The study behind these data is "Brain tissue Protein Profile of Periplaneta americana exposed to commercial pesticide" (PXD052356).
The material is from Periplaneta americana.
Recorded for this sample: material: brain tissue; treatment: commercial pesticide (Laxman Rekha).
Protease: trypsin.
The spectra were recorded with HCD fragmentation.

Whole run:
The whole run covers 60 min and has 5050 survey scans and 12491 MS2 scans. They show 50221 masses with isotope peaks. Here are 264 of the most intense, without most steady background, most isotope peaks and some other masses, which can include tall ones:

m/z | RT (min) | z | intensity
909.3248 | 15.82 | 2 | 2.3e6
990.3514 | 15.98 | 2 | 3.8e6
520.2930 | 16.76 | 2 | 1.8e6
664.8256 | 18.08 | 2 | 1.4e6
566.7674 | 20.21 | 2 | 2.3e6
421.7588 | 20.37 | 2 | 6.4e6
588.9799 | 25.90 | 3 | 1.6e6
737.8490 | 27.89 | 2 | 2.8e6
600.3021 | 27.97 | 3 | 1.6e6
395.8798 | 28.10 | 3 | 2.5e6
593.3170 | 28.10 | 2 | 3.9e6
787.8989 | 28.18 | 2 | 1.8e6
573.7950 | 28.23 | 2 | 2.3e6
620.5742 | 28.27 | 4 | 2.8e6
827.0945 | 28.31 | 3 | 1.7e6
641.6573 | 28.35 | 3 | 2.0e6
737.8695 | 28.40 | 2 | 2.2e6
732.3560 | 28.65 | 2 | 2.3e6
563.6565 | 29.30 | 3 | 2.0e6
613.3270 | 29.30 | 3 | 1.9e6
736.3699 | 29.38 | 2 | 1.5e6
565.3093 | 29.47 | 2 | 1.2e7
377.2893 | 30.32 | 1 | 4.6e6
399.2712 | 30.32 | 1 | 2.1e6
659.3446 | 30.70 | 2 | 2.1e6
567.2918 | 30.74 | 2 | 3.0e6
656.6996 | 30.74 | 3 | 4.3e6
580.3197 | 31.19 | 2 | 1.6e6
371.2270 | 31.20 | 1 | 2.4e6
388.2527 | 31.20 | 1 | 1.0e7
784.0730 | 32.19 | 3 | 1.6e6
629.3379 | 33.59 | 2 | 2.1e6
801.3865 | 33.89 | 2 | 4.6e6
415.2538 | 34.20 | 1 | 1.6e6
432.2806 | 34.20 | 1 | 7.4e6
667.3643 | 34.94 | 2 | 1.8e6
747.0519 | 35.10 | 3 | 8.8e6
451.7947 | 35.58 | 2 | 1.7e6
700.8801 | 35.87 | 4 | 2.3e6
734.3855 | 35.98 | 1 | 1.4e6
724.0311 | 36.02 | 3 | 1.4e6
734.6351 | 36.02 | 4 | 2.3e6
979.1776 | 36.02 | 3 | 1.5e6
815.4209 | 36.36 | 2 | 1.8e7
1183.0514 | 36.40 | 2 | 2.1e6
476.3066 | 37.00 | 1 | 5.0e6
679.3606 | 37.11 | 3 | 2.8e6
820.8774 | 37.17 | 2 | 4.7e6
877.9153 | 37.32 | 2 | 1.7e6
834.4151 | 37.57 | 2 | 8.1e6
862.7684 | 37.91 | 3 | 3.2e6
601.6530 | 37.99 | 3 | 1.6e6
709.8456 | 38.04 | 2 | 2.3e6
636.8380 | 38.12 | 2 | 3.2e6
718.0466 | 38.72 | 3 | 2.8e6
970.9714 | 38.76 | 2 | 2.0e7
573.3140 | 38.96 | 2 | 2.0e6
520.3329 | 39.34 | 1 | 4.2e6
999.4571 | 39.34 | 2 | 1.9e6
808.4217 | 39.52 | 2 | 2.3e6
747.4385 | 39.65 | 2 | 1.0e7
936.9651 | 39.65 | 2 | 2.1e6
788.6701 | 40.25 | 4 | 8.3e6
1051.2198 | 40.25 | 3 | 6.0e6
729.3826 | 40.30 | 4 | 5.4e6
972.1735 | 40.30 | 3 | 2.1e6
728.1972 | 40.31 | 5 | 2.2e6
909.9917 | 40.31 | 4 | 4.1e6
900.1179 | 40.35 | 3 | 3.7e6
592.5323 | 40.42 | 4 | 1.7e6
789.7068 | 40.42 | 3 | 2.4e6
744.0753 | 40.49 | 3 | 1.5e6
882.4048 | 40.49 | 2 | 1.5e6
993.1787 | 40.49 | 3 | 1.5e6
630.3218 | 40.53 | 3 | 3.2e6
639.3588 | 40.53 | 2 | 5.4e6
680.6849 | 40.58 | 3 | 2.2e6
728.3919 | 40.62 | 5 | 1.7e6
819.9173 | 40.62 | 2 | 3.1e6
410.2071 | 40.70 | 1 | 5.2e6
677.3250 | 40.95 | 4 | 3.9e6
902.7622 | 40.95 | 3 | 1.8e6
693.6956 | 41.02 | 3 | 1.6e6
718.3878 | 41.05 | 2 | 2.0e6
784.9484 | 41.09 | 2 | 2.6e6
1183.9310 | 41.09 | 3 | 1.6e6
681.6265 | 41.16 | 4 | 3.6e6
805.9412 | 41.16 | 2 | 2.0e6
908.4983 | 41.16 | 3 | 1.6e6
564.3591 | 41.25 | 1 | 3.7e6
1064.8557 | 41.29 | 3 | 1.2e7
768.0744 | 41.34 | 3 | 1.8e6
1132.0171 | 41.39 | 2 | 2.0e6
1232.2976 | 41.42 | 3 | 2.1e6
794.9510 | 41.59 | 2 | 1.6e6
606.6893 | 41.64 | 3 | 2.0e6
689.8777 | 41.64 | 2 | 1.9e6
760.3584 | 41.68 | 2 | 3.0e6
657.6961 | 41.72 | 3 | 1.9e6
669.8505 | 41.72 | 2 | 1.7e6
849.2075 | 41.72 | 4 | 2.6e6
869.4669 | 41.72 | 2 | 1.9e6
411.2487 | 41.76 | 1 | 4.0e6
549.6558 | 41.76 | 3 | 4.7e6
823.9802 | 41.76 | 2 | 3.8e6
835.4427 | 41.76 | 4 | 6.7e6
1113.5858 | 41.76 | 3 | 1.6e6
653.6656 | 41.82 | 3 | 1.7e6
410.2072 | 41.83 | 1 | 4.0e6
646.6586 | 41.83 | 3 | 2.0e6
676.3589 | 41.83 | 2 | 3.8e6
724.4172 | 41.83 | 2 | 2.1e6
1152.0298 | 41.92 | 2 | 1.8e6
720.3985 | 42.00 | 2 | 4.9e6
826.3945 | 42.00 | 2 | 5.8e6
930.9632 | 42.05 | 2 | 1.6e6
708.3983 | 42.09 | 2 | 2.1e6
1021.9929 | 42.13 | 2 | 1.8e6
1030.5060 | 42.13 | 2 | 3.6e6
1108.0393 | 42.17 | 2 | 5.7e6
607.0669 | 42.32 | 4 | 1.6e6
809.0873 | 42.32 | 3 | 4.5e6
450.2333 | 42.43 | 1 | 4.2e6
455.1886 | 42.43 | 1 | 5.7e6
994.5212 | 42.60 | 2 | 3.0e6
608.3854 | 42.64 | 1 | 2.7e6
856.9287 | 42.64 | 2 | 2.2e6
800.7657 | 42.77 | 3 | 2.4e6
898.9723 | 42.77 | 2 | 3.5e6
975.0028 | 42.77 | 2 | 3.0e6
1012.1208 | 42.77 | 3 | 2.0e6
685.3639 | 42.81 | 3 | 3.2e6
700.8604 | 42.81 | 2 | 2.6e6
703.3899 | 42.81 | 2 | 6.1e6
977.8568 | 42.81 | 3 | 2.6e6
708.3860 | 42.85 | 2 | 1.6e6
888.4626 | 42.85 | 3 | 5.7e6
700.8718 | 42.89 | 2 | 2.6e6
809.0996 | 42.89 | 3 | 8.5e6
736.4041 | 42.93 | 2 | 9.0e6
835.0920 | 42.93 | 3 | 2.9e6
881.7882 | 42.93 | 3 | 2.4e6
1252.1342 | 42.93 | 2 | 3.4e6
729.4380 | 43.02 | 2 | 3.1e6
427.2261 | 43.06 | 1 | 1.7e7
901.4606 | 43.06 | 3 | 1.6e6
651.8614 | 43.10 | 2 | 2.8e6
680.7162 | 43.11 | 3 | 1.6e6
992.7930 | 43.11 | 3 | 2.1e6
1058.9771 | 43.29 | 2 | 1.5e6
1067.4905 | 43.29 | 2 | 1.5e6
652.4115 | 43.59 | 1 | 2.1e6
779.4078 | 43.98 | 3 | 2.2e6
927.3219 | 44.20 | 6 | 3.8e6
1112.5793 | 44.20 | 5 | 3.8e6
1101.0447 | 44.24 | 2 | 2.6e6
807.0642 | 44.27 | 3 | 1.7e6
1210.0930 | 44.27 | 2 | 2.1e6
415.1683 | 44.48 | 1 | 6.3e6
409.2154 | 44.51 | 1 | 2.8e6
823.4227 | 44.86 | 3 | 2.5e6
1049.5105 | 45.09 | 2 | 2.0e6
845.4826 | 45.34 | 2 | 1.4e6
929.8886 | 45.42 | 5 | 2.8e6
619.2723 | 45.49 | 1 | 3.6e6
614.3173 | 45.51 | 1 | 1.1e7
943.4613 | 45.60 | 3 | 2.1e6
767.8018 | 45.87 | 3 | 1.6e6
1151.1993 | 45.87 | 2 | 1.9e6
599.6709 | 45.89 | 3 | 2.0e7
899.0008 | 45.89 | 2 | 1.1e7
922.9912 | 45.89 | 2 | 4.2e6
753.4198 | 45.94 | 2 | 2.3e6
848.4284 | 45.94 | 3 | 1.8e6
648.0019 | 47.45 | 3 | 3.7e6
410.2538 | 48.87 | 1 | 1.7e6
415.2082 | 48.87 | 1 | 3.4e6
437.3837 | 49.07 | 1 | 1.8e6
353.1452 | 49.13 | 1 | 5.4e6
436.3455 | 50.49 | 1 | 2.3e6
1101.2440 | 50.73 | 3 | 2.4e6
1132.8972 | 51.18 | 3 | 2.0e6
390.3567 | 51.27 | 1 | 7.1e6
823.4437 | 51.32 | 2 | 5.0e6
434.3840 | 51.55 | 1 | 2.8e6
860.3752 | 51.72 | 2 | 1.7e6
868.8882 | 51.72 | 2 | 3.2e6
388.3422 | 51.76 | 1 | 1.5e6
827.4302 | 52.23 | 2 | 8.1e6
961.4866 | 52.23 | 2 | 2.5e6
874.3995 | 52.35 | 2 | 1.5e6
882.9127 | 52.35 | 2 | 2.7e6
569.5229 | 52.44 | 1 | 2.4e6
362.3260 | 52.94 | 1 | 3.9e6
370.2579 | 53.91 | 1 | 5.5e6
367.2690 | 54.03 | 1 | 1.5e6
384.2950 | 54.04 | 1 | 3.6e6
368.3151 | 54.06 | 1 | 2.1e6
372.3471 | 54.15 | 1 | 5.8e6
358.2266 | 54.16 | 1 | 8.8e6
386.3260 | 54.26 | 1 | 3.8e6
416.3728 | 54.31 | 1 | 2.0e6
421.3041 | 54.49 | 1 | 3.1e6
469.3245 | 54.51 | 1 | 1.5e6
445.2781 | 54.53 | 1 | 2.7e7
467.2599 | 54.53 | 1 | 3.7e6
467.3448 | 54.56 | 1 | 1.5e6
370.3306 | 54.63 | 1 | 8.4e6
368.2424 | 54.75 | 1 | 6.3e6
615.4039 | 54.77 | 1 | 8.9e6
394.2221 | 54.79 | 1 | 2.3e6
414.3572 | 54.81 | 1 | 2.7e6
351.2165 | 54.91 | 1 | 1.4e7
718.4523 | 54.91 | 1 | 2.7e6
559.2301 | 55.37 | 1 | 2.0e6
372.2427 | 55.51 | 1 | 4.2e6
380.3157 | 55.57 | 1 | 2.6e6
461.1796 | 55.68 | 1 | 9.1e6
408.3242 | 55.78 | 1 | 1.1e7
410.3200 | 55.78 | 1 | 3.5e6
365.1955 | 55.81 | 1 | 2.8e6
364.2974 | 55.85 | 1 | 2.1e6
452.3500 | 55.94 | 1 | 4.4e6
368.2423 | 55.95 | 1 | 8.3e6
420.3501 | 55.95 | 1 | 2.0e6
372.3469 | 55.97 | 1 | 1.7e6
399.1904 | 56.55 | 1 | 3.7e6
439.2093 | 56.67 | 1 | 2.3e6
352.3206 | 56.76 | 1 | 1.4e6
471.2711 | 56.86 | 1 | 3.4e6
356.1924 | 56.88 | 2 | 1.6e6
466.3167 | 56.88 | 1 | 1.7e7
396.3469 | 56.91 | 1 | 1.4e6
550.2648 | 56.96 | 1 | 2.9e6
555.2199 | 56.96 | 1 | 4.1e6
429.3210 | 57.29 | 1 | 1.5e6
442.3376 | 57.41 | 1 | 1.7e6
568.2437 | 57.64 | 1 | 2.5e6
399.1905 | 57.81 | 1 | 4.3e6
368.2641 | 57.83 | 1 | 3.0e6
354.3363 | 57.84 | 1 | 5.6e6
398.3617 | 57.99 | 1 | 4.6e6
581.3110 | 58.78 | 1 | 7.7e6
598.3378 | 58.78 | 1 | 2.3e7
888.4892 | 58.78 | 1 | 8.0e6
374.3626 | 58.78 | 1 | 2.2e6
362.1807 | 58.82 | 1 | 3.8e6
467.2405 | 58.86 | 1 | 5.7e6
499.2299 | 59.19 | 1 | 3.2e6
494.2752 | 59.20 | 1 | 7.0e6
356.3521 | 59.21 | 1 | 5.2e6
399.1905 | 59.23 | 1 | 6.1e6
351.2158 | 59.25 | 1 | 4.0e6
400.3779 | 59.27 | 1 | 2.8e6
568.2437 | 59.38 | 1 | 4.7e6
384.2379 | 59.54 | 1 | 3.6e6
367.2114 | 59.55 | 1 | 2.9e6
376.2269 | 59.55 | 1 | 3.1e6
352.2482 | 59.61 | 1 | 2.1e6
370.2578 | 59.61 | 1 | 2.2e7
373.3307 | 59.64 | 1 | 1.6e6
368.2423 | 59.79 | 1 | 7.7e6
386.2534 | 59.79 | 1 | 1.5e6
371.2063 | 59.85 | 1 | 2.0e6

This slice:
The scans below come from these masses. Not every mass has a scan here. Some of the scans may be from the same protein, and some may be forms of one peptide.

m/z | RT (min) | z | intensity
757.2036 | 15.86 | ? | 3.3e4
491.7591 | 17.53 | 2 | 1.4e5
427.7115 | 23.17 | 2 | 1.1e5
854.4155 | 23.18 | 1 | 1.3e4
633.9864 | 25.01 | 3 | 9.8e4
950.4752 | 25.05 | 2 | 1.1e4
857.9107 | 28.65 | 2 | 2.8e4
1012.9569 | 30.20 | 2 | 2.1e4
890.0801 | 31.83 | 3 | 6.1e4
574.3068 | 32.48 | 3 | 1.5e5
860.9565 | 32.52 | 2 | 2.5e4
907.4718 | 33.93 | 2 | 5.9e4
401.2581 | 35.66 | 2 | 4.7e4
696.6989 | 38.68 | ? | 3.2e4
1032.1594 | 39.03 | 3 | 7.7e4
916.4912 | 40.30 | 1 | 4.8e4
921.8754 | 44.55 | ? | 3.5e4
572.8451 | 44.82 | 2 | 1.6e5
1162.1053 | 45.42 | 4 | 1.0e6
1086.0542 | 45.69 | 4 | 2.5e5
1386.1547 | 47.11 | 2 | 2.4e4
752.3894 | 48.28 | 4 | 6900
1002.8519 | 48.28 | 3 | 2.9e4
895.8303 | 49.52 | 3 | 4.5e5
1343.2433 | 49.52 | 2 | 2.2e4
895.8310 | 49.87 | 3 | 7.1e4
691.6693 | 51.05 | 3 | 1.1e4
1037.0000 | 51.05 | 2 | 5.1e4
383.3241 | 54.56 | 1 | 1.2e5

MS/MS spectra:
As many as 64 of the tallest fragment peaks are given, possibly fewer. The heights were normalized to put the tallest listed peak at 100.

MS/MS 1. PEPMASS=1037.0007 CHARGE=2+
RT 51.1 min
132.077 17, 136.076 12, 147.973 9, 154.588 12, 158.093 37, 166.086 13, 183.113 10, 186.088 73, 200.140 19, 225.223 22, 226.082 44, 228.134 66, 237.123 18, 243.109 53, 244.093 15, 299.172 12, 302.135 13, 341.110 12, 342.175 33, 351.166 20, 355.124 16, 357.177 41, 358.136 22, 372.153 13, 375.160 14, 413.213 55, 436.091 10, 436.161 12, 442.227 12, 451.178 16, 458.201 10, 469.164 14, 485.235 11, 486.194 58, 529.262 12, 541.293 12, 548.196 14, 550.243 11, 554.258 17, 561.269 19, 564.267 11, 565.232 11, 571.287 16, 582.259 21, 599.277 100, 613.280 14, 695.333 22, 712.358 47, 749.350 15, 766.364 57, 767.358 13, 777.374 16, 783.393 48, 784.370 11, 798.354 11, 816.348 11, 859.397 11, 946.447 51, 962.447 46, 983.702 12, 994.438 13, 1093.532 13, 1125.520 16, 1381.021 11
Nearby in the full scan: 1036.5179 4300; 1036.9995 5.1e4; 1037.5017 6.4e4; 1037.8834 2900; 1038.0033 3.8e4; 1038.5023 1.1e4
Matched peaks: 166.086 = y1 +F | 237.123 = y2 +A | 351.166 = y3 +N | 243.109 = b2 +NQ | 358.136 = b3 +D | 486.194 = b4 +Q | 599.277 = b5 +L | 712.358 = b6 +L | 783.393 = b7 +A | 1093.532 = b9 +YF | 561.269 = y5-NH3 | 962.447 = y9-H2O | 226.082 = b2-NH3 | 341.110 = b3-NH3 | 469.164 = b4-NH3 | 695.333 = b6-NH3 | 766.364 = b7-NH3 | 458.201 = a4 | 158.093 = NA-CO internal | 186.088 = NA internal | 200.140 = NL-CO internal | 228.134 = NL internal | 244.093 = QD internal | 299.172 = LNA internal | 302.135 = SDV internal | 342.175 = NLN internal | 357.177 = DQL internal | 372.153 = QDQ internal | 413.213 = NLNA internal | 442.227 = DVNL internal | 485.235 = QDQL internal | 136.076 = Imm-Y
Likeliest peptide: NQDQLLAYFTSDVNLNAF
Confidence: 99%
Other possibilities: n/a
Protein: Major allergen Cr-PI (D3JUE9)

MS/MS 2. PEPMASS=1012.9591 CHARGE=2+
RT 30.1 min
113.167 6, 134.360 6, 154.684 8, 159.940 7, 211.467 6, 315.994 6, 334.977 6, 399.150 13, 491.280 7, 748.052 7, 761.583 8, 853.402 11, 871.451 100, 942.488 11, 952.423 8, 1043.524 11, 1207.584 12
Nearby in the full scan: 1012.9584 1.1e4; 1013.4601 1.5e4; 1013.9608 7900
Matched peaks: 491.280 = y5 | 871.451 = y9 | 942.488 = y10 +A | 1043.524 = y11 +T | 853.402 = y17^2 | 399.150 = DPGE internal
Likeliest peptide: GFDPGEDTYTAPPADGSSLK
Confidence: 90%
Other possibilities: n/a
Protein: Aconitate hydratase, mitochondrial (ACO2, A0ABQ8T915)

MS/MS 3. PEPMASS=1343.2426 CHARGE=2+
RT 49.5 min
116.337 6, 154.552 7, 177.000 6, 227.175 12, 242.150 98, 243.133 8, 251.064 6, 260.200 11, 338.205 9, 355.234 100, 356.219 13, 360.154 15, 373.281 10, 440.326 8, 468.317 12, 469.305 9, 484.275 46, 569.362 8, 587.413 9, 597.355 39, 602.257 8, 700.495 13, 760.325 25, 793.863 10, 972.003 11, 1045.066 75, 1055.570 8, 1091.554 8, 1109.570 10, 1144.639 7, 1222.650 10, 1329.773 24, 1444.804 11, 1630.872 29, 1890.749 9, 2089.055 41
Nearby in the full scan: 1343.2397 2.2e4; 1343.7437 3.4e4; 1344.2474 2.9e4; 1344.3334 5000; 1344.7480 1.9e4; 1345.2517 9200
Matched peaks: 260.200 = y2 +IK | 373.281 = y3 +L | 587.413 = y5 +TI | 700.495 = y6 +L | 1329.773 = y12 | 1444.804 = y13 +D | 1045.066 = y18^2 | 1109.570 = y19^2 +E | 1222.650 = y21^2 +LL | 242.150 = b2 +LQ | 355.234 = b3 +L | 468.317 = b4 +L | 597.355 = b5 +E | 1055.570 = b9 | 338.205 = b3-NH3 | 1091.554 = b19-H2O^2 | 569.362 = a5 | 227.175 = LL internal | 243.133 = LE internal | 356.219 = LLE internal | 360.154 = PFD internal | 484.275 = QLLE internal | 760.325 = PFDVWD internal
Likeliest peptide: LQLLEPFDVWDGKDLTDLTILIK
Confidence: 99%
Other possibilities: n/a
Protein: Aconitate hydratase, mitochondrial (ACO2, A0ABQ8T915)

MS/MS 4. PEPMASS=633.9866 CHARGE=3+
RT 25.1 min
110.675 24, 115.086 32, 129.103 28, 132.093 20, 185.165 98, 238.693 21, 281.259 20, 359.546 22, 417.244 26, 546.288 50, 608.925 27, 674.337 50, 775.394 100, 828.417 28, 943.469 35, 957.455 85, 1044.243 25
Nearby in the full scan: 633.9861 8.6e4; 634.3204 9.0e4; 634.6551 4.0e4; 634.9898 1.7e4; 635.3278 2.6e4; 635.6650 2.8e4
Matched peaks: 417.244 = y3 +IER | 546.288 = y4 +E | 674.337 = y5 +Q | 775.394 = y6 +T | 943.469 = y8 +PA | 828.417 = b7 | 957.455 = b8 +E | 185.165 = a2
Likeliest peptide: VLYSHLDEPATQEIER
Confidence: 90%
Other possibilities: n/a
Protein: Aconitate hydratase, mitochondrial (ACO2, A0ABQ8T915)

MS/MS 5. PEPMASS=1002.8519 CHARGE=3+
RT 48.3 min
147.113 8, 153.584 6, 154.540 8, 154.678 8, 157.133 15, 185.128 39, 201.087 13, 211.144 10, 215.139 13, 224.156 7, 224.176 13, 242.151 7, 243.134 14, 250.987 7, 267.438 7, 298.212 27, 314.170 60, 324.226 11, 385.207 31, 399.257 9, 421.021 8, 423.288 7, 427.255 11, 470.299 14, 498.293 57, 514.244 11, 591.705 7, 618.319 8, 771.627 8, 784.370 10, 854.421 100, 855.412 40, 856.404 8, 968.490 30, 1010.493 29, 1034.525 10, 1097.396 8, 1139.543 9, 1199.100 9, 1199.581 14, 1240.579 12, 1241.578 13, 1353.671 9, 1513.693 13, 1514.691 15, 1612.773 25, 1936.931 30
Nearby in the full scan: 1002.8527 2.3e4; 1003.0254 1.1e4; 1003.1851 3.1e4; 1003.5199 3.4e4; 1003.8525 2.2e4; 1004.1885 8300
Matched peaks: 147.113 = y1 +K | 854.421 = y7 | 1010.493 = y9 +GV | 1139.543 = y10 +E | 1240.579 = y11 +T | 1353.671 = y12 +I | 1513.693 = y13 +C[+57.0215] | 1612.773 = y14 +V | 968.490 = y17^2 +PLI | 185.128 = b2 +AI | 298.212 = b3 +I | 427.255 = b4 +E | 498.293 = b5 +A | 157.133 = a2 | 399.257 = a4 | 201.087 = EA internal | 211.144 = PL internal | 215.139 = IT internal | 243.134 = IE internal | 314.170 = IEA internal | 324.226 = PLI internal | 385.207 = AIEA internal | 1241.578 = y11 iso1 | 1514.691 = y13 iso1
Likeliest peptide: AIIEAIEAEMPLIVC[+57.0215]ITEGVPQHDMVK
Confidence: 99%
Other possibilities: n/a
Protein: Reverse transcriptase domain-containing protein (ANN_20108, A0ABQ8SCC9)

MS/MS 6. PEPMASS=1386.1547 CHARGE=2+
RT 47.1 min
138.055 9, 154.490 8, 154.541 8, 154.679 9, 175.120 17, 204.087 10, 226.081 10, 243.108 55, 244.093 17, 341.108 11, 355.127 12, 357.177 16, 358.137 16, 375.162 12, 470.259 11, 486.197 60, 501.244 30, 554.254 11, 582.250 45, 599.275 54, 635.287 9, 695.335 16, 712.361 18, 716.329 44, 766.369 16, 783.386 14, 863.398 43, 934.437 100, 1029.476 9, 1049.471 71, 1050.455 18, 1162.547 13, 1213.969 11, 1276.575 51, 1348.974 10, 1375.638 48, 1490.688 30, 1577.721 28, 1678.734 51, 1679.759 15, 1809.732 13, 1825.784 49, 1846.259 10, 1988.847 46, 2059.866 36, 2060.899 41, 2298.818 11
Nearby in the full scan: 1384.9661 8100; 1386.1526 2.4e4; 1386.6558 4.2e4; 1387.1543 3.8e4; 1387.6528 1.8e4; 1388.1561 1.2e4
Compared with scan 1, the neutral mass is about 698.31 Da heavier. The peaks in common include scan 1's b2, b3, b4, b5, b6 and b7. Moved by the same mass: scan 1's y3 to 1049.471 (y8 here).
Matched peaks: 175.120 = y1 +R | 501.244 = y3 +YY | 716.329 = y5 +NT | 863.398 = y6 +F | 934.437 = y7 +A | 1049.471 = y8 +N[+0.9840] | 1162.547 = y9 +L | 1276.575 = y10 +N | 1375.638 = y11 +V | 1490.688 = y12 +D | 1577.721 = y13 +S | 243.108 = b2 +NQ | 358.137 = b3 +D | 486.197 = b4 +Q | 599.275 = b5 +L | 712.361 = b6 +L | 783.386 = b7 +A | 226.081 = b2-NH3 | 341.108 = b3-NH3 | 582.250 = b5-NH3 | 695.335 = b6-NH3 | 766.369 = b7-NH3 | 244.093 = QD internal | 357.177 = DQL internal | 470.259 = DQLL internal
Likeliest peptide: NQDQLLAYFTSDVNLN[+0.9840]AFNTYYR
Confidence: 99%
Other possibilities: n/a
Protein: Major allergen Cr-PI (D3JUE9)

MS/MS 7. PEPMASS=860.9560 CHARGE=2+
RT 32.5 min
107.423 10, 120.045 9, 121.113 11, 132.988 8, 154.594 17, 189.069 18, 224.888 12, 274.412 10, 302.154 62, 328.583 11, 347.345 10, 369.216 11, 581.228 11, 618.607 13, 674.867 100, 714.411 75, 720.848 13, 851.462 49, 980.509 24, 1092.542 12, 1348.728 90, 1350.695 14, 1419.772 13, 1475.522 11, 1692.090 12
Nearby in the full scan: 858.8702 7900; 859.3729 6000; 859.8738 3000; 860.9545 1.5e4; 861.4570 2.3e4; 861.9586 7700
Matched peaks: 714.411 = y6 | 851.462 = y7 +H | 980.509 = y8 +E | 1348.728 = y12 | 674.867 = y12^2 | 1419.772 = y13 +A | 189.069 = b2 +MG | 302.154 = b3 +L
Likeliest peptide: MGLAPSALEHPETVLR
Confidence: 90%
Other possibilities: n/a
Protein: Major allergen Cr-PI (D3JUE9)

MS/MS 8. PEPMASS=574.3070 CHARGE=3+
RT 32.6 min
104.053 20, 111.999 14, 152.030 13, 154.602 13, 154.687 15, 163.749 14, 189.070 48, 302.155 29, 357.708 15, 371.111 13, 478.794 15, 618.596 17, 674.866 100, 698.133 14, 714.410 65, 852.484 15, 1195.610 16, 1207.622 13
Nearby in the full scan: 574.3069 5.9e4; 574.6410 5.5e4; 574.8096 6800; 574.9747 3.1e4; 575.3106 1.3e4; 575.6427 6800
The same neutral mass as scan 7, at another charge and at about the same time. Shared peaks include that scan's b2, b3, y6 and y12^2.
Matched peaks: 714.410 = y6 | 357.708 = y6^2 | 674.866 = y12^2 | 189.070 = b2 +MG | 302.155 = b3 +L | 104.053 = Imm-M
Likeliest peptide: MGLAPSALEHPETVLR
Confidence: 90%
Other possibilities: n/a
Protein: Major allergen Cr-PI (D3JUE9)

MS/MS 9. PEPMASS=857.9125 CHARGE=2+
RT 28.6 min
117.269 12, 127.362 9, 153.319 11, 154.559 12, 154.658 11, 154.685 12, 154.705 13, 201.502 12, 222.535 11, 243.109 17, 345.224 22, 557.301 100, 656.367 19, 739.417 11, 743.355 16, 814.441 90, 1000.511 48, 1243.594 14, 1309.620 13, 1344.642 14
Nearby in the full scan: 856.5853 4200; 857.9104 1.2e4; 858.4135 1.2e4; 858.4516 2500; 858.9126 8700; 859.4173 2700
Matched peaks: 345.224 = y3 +VAR | 557.301 = y5 +PD | 656.367 = y6 +V | 814.441 = y8 +GT | 1000.511 = y9 +W | 1243.594 = y11 +NE | 1344.642 = y12 +T | 243.109 = b2 +NQ
Likeliest peptide: NQQTNEWGTVPDVAR
Confidence: 99%
Other possibilities: n/a
Protein: Aconitate hydratase, mitochondrial (ACO2, A0ABQ8T915)

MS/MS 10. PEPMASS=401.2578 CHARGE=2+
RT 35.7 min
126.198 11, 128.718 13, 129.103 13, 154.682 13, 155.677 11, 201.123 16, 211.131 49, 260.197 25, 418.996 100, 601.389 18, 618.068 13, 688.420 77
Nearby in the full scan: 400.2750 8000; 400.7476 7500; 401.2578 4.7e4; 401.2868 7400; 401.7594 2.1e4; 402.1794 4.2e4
Matched peaks: 260.197 = y2 +LK | 601.389 = y5 +LLD | 688.420 = y6 +S | 201.123 = b2 +IS | 129.103 = y1-H2O
Likeliest peptide: ISLLDLK
Confidence: 70%
Other possibilities: none of these (30%)
Protein: Aconitate hydratase, mitochondrial (ACO2, A0ABQ8T915), if the peptide is right

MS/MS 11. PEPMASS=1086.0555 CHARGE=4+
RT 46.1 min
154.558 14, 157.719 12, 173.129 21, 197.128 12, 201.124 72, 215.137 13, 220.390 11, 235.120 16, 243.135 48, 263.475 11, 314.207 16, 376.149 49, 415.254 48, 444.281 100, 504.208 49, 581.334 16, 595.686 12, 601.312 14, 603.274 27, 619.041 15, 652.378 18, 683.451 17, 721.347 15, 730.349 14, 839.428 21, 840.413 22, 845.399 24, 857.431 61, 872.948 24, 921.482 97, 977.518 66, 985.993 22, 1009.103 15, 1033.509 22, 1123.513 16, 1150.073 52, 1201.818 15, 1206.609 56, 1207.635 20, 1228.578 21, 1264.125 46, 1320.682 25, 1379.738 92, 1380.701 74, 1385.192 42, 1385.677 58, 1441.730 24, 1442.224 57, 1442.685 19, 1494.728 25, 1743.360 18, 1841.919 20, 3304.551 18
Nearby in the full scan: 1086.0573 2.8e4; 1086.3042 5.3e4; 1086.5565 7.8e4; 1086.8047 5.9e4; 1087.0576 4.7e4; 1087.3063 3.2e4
Matched peaks: 444.281 = y4 | 581.334 = y5 +H | 652.378 = y6 +A | 977.518 = y9 +PDL | 1379.738 = y13 | 1494.728 = y14 +N[+0.9840] | 872.948 = y16^2 +HI | 1841.919 = y17 +P | 921.482 = y17^2 | 985.993 = y18^2 +E | 1150.073 = y21^2 +NTL | 1206.609 = y22^2 +L | 1264.125 = y23^2 +D | 1320.682 = y24^2 +L | 1385.192 = y25^2 +E | 1441.730 = y26^2 +I | 201.124 = b2 +SL | 314.207 = b3 +L | 415.254 = b4 +T | 601.312 = b6 +AD | 857.431 = b9 +ANA | 1207.635 = y11-H2O | 839.428 = b9-H2O | 840.413 = b9-NH3 | 1442.685 = b14-NH3 | 173.129 = a2 | 197.128 = LT-H2O internal | 215.137 = LT internal | 235.120 = PH internal | 376.149 = PYD internal | 504.208 = PYDQ internal | 603.274 = PYDQV internal | 1442.224 = y26^2 iso1
Likeliest peptide: SLLTADANAPYDQVIELDLNTLEPHIN[+0.9840]GPFTPDLAHPISK
Confidence: 75%
Other possibilities: none of these (25%)
Protein: Aconitate hydratase, mitochondrial (ACO2, A0ABQ8T915), if the peptide is right

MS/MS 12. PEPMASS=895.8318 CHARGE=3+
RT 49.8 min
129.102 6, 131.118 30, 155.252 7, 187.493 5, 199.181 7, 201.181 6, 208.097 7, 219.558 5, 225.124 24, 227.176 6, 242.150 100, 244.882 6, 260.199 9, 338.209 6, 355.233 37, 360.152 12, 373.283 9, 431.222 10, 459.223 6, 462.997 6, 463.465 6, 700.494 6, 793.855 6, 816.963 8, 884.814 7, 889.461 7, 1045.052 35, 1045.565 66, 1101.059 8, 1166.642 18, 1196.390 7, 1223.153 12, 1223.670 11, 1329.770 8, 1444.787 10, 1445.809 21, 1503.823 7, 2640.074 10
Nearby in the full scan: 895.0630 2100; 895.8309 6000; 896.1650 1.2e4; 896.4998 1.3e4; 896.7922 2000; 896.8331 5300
The same neutral mass as scan 3, at another charge and at about the same time. The peaks in common include scan 3's b2, b3, y2, y3, y6 and y18^2.
Matched peaks: 260.199 = y2 +IK | 373.283 = y3 +L | 700.494 = y6 +LTI | 1045.052 = y18^2 | 242.150 = b2 +LQ | 355.233 = b3 +L | 129.102 = y1-H2O | 1101.059 = y19-NH3^2 | 225.124 = b2-NH3 | 338.209 = b3-NH3 | 1223.670 = b10-H2O | 199.181 = LL-CO internal | 227.176 = LL internal | 360.152 = PFD internal | 459.223 = PFDV internal
Likeliest peptide: LQLLEPFDVWDGKDLTDLTILIK
Confidence: 90%
Other possibilities: n/a
Protein: Aconitate hydratase, mitochondrial (ACO2, A0ABQ8T915)

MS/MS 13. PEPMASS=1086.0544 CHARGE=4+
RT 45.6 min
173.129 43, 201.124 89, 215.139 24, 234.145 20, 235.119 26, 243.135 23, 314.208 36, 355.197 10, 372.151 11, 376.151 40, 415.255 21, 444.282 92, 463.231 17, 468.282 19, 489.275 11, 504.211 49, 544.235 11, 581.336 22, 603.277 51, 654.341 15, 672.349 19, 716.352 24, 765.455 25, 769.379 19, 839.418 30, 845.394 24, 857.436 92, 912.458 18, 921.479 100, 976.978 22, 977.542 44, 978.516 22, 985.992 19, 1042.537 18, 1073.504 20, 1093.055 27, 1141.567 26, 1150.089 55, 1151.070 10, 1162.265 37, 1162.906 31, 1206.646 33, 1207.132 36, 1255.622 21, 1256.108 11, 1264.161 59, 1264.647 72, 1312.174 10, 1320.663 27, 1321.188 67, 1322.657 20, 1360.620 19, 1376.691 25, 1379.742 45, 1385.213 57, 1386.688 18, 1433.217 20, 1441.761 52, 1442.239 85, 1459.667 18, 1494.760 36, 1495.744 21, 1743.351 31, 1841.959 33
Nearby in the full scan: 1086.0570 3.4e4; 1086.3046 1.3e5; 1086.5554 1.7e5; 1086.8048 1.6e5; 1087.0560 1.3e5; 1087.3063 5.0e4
Matched peaks: 234.145 = y2 +SK | 444.282 = y4 +PI | 581.336 = y5 +H | 765.455 = y7 +LA | 977.542 = y9 +PD | 489.275 = y9^2 | 1379.742 = y13 | 1494.760 = y14 +N[+0.9840] | 1841.959 = y17 +PHI | 921.479 = y17^2 | 985.992 = y18^2 +E | 1042.537 = y19^2 +L | 1093.055 = y20^2 +T | 1150.089 = y21^2 +N | 1206.646 = y22^2 +L | 1264.161 = y23^2 +D | 1320.663 = y24^2 +L | 1385.213 = y25^2 +E | 1441.761 = y26^2 +I | 1162.265 = y31^3 | 201.124 = b2 +SL | 314.208 = b3 +L | 415.255 = b4 +T | 672.349 = b7 +ADA | 857.436 = b9 +NA | 1360.620 = b13 | 912.458 = y17-H2O^2 | 976.978 = y18-H2O^2 | 1141.567 = y21-NH3^2 | 1255.622 = y23-NH3^2 | 1312.174 = y24-NH3^2 | 1376.691 = y25-NH3^2 | 1433.217 = y26-NH3^2 | 468.282 = b5-H2O | 654.341 = b7-H2O | 769.379 = b8-NH3 | 839.418 = b9-H2O | 173.129 = a2 | 215.139 = LT internal | 235.119 = PH internal | 243.135 = IE internal | 372.151 = ADAN internal | 376.151 = PYD internal | 463.231 = PHIN[+0.9840] internal | 504.211 = PYDQ internal | 603.277 = PYDQV internal
Likeliest peptide: SLLTADANAPYDQVIELDLNTLEPHIN[+0.9840]GPFTPDLAHPISK
Confidence: 98%
Other possibilities: n/a
Protein: Aconitate hydratase, mitochondrial (ACO2, A0ABQ8T915)

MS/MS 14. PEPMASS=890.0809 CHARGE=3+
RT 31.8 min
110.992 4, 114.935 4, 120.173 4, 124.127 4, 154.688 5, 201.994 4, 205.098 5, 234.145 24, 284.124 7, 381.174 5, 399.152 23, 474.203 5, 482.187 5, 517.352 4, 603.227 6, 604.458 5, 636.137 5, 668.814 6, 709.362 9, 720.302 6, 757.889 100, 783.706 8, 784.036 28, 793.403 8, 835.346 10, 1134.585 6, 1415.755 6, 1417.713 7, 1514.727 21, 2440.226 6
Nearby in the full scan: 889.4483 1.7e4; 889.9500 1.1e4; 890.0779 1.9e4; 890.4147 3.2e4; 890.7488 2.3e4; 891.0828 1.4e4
Matched peaks: 234.145 = y2 +SK | 1134.585 = y11 | 1417.713 = y14 +PAD | 709.362 = y14^2 | 757.889 = y15^2 +P | 793.403 = y16^2 +A | 783.706 = y23^3 | 205.098 = b2 +GF | 474.203 = b5 +DPG | 284.124 = PGE internal | 381.174 = PPAD internal | 399.152 = DPGE internal
Likeliest peptide: GFDPGEDTYTAPPADGSSLKVDVDSK
Confidence: 90%
Other possibilities: n/a
Protein: Aconitate hydratase, mitochondrial (ACO2, A0ABQ8T915)

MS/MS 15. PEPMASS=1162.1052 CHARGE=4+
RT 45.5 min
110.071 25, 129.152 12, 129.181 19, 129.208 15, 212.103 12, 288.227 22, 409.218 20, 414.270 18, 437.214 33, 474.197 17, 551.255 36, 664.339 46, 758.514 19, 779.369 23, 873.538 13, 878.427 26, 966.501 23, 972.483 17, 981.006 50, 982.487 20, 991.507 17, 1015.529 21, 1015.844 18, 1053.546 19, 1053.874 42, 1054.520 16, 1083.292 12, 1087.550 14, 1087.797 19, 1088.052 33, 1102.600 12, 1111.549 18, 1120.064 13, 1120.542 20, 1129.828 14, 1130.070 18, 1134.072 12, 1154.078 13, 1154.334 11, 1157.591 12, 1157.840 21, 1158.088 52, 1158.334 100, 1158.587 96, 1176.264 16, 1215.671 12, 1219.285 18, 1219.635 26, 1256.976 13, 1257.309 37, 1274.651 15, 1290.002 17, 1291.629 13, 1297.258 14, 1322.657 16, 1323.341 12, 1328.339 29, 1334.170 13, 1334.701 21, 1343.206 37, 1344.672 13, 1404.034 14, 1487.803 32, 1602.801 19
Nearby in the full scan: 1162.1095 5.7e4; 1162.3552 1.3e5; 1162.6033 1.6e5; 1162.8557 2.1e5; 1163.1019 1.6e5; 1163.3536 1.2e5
Matched peaks: no ion series assigned
Likeliest peptide: unassigned

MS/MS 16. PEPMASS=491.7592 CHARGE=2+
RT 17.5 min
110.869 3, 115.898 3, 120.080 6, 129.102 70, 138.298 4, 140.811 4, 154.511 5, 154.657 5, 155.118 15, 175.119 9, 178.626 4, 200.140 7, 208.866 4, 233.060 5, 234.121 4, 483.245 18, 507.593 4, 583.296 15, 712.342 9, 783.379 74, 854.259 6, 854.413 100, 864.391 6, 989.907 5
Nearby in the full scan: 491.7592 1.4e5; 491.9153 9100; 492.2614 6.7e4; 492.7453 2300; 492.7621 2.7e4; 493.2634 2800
Matched peaks: 175.119 = y1 +R | 583.296 = y4 +FNF | 712.342 = y5 +E | 783.379 = y6 +A | 854.413 = y7 +A | 200.140 = b2 +KA | 483.245 = precursor-NH3^2 | 120.080 = Imm-F
Likeliest peptide: KAAEFNFR
Confidence: 99%
Other possibilities: n/a
Protein: Reverse transcriptase domain-containing protein (ANN_01902, A0ABQ8TUT2)

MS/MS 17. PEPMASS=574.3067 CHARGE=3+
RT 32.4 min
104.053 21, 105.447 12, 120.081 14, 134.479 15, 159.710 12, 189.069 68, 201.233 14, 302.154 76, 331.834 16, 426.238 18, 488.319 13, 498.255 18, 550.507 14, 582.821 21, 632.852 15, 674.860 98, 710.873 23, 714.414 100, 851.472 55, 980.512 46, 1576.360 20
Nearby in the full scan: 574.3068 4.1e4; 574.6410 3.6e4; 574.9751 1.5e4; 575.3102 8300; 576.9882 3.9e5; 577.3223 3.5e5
The same neutral mass as scan 7, in a different charge state and at about the same time. Shared peaks include that scan's b2, b3, y6, y7, y8 and y12^2.
Matched peaks: 488.319 = y4 | 714.414 = y6 +PE | 851.472 = y7 +H | 426.238 = y7^2 | 980.512 = y8 +E | 582.821 = y10^2 +AL | 674.860 = y12^2 +PS | 189.069 = b2 +MG | 302.154 = b3 +L | 498.255 = PSALE internal | 104.053 = Imm-M
Likeliest peptide: MGLAPSALEHPETVLR
Confidence: 99%
Other possibilities: n/a
Protein: Major allergen Cr-PI (D3JUE9)

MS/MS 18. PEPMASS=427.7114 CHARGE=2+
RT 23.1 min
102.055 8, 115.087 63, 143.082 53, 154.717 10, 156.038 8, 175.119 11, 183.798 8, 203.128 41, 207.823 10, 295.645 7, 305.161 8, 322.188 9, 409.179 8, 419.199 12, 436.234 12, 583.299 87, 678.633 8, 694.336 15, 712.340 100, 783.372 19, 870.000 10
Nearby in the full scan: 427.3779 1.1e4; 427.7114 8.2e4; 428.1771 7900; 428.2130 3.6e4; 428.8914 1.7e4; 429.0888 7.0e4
Compared with scan 16, the neutral mass is about 128.10 Da lighter. Shared peaks include scan 16's y1, y4, y5 and y6.
Matched peaks: 175.119 = y1 +R | 322.188 = y2 +F | 436.234 = y3 +N | 583.299 = y4 +F | 712.340 = y5 +E | 783.372 = y6 +A | 143.082 = b2 +AA | 419.199 = b4 +EF | 305.161 = y2-NH3 | 694.336 = y5-H2O | 115.087 = a2 | 102.055 = Imm-E
Likeliest peptide: AAEFNFR
Confidence: 99%
Other possibilities: n/a
Protein: Reverse transcriptase domain-containing protein (ANN_01902, A0ABQ8TUT2)

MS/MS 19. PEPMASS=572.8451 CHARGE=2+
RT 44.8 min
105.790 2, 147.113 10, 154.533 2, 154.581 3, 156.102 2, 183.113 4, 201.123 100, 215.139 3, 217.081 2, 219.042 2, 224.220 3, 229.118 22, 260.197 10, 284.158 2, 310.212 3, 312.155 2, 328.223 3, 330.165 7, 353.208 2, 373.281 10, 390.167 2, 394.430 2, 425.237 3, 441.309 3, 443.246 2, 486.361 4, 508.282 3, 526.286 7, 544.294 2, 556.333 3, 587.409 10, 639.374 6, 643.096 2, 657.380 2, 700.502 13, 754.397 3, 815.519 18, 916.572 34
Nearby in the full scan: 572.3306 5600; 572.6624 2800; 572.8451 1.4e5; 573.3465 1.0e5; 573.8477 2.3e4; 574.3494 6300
Compared with scan 3, the neutral mass is about 1540.79 Da lighter. The peaks in common include scan 3's y2, y3, y5 and y6.
Matched peaks: 147.113 = y1 +K | 260.197 = y2 +I | 373.281 = y3 +L | 486.361 = y4 +I | 587.409 = y5 +T | 700.502 = y6 +L | 815.519 = y7 +D | 916.572 = y8 +T | 229.118 = b2 +DL | 330.165 = b3 +T | 312.155 = b3-H2O | 754.397 = b7-H2O | 201.123 = a2 | 215.139 = LT internal | 217.081 = TD internal | 310.212 = LTI-H2O internal | 328.223 = LTI internal | 441.309 = LTIL internal
Likeliest peptide: DLTDLTILIK
Confidence: 99%
Other possibilities: n/a
Protein: Aconitate hydratase, mitochondrial (ACO2, A0ABQ8T915)

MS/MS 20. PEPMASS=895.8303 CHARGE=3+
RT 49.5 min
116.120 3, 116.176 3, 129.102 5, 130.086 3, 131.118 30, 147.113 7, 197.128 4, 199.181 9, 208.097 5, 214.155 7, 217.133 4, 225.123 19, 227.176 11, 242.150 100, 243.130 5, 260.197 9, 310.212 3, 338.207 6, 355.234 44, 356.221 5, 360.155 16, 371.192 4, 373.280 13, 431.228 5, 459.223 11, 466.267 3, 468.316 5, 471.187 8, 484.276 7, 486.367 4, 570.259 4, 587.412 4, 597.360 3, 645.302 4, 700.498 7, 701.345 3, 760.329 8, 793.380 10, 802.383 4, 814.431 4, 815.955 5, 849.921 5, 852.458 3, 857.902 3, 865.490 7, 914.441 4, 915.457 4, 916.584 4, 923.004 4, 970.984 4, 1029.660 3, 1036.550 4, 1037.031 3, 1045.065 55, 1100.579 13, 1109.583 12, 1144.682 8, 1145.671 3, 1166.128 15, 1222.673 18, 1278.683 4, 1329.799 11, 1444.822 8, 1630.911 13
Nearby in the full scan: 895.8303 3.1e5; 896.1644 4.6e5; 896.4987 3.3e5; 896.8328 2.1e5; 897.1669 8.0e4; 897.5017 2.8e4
Same neutral mass as scan 3, in a different charge state and at about the same time. Recurring here: that scan's y3, y5, y6, y12, y13, y18^2, y19^2 and y21^2.
Matched peaks: 147.113 = y1 +K | 260.197 = y2 +I | 373.280 = y3 +L | 486.367 = y4 +I | 587.412 = y5 +T | 700.498 = y6 +L | 1029.660 = y9 +LTD | 1144.682 = y10 +D | 1329.799 = y12 +GK | 1444.822 = y13 +D | 1630.911 = y14 +W | 815.955 = y14^2 | 865.490 = y15^2 +V | 923.004 = y16^2 +D | 1045.065 = y18^2 +PF | 1109.583 = y19^2 +E | 1166.128 = y20^2 +L | 1222.673 = y21^2 +L | 242.150 = b2 +LQ | 355.234 = b3 +L | 468.316 = b4 +L | 597.360 = b5 +E | 129.102 = y1-H2O | 130.086 = y1-NH3 | 1036.550 = y18-NH3^2 | 225.123 = b2-NH3 | 338.207 = b3-NH3 | 214.155 = a2 | 199.181 = LL-CO internal | 227.176 = LL internal | 356.221 = LLE internal | 360.155 = PFD internal | 459.223 = PFDV internal | 484.276 = QLLE internal | 645.302 = PFDVW internal | 760.329 = PFDVWD internal
Likeliest peptide: LQLLEPFDVWDGKDLTDLTILIK
Confidence: 99%
Other possibilities: n/a
Protein: Aconitate hydratase, mitochondrial (ACO2, A0ABQ8T915)

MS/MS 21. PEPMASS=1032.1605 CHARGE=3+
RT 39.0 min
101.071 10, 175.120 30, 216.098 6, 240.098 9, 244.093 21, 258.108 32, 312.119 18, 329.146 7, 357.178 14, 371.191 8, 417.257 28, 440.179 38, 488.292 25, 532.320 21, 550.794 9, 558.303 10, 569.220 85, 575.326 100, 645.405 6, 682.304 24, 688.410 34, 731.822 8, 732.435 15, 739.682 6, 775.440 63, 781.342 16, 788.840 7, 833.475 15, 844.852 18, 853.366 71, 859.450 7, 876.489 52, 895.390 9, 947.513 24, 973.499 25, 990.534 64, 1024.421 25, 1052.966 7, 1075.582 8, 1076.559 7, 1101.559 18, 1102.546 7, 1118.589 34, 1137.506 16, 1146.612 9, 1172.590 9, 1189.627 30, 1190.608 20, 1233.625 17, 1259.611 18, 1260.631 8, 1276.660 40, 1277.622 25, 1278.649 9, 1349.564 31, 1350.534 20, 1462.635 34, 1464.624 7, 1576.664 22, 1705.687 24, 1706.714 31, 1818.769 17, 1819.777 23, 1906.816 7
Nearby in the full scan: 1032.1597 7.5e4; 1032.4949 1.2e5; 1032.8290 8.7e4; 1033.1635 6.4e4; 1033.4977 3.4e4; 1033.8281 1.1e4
Matched peaks: no ion series assigned
Likeliest peptide: no peptide assigned

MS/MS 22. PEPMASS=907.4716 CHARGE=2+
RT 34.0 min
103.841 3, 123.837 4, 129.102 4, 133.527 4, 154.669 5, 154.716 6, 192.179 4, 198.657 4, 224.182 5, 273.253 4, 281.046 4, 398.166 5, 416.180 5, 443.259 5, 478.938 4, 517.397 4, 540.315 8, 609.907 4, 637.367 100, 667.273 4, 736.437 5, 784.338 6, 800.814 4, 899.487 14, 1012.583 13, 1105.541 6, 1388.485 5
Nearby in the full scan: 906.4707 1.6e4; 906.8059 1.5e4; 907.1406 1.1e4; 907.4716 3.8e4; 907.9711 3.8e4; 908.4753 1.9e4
Matched peaks: 443.259 = y5 | 540.315 = y6 +P | 637.367 = y7 +P | 736.437 = y8 +V | 1012.583 = y10 +IY | 416.180 = b5 | 129.102 = y1-H2O | 398.166 = b5-H2O | 784.338 = b9-H2O
Likeliest peptide: DATGADATVIYVPPPGAAK
Confidence: 90%
Other possibilities: n/a
Protein: Reverse transcriptase domain-containing protein (ANN_20108, A0ABQ8SCC9)

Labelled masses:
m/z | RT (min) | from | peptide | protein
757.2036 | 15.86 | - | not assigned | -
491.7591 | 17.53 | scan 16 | KAAEFNFR | Reverse transcriptase domain-containing protein (A0ABQ8TUT2)
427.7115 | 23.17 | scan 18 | AAEFNFR | Reverse transcriptase domain-containing protein (A0ABQ8TUT2)
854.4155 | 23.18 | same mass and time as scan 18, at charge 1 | AAEFNFR | Reverse transcriptase domain-containing protein (A0ABQ8TUT2)
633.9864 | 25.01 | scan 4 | VLYSHLDEPATQEIER | ACO2
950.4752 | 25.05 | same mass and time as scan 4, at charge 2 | VLYSHLDEPATQEIER | ACO2
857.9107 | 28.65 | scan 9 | NQQTNEWGTVPDVAR | ACO2
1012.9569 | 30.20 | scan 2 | GFDPGEDTYTAPPADGSSLK | ACO2
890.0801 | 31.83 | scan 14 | GFDPGEDTYTAPPADGSSLKVDVDSK | ACO2
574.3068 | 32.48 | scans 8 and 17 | MGLAPSALEHPETVLR | Major allergen Cr-PI (D3JUE9)
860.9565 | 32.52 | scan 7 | MGLAPSALEHPETVLR | Major allergen Cr-PI (D3JUE9)
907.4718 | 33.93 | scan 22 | DATGADATVIYVPPPGAAK | Reverse transcriptase domain-containing protein (A0ABQ8SCC9)
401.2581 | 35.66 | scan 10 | ISLLDLK (uncertain) | ACO2, if the peptide is right
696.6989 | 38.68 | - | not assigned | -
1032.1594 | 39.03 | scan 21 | not assigned | -
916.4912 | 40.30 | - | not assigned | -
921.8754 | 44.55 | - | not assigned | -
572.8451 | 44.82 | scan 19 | DLTDLTILIK | ACO2
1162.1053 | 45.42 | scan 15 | not assigned | -
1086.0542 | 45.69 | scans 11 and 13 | SLLTADANAPYDQVIELDLNTLEPHIN[+0.9840]GPFTPDLAHPISK | ACO2
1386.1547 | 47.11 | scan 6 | NQDQLLAYFTSDVNLN[+0.9840]AFNTYYR | Major allergen Cr-PI (D3JUE9)
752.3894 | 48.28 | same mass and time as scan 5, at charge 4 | AIIEAIEAEMPLIVC[+57.0215]ITEGVPQHDMVK | Reverse transcriptase domain-containing protein (A0ABQ8SCC9)
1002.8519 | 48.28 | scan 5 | AIIEAIEAEMPLIVC[+57.0215]ITEGVPQHDMVK | Reverse transcriptase domain-containing protein (A0ABQ8SCC9)
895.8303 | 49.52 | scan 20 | LQLLEPFDVWDGKDLTDLTILIK | ACO2
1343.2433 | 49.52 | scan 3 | LQLLEPFDVWDGKDLTDLTILIK | ACO2
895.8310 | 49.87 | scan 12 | LQLLEPFDVWDGKDLTDLTILIK | ACO2
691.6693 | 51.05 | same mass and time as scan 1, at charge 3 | NQDQLLAYFTSDVNLNAF | Major allergen Cr-PI (D3JUE9)
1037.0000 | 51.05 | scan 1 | NQDQLLAYFTSDVNLNAF | Major allergen Cr-PI (D3JUE9)
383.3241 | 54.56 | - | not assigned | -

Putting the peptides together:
- Scans 1, 6, 7, 8 and 17: 3 peptides of Major allergen Cr-PI (D3JUE9). These scans cover residues 204-226 and 390-405 of its 688 residues.
- Scans 2, 3, 4, 9, 12, 13, 14, 19 and 20: 7 peptides of Aconitate hydratase, mitochondrial (ACO2, A0ABQ8T915). These scans cover residues 11-26, 267-306, 479-504, 508-530 and 577-591 of its 725 residues. Scans 10 and 11 may belong here too.
- Scans 5 and 22: 2 peptides of Reverse transcriptase domain-containing protein (ANN_20108, A0ABQ8SCC9). These scans cover residues 134-179 of its 251 residues.
- Scans 16 and 18: 2 peptides of Reverse transcriptase domain-containing protein (ANN_01902, A0ABQ8TUT2). These scans cover residues 200-207 of its 532 residues.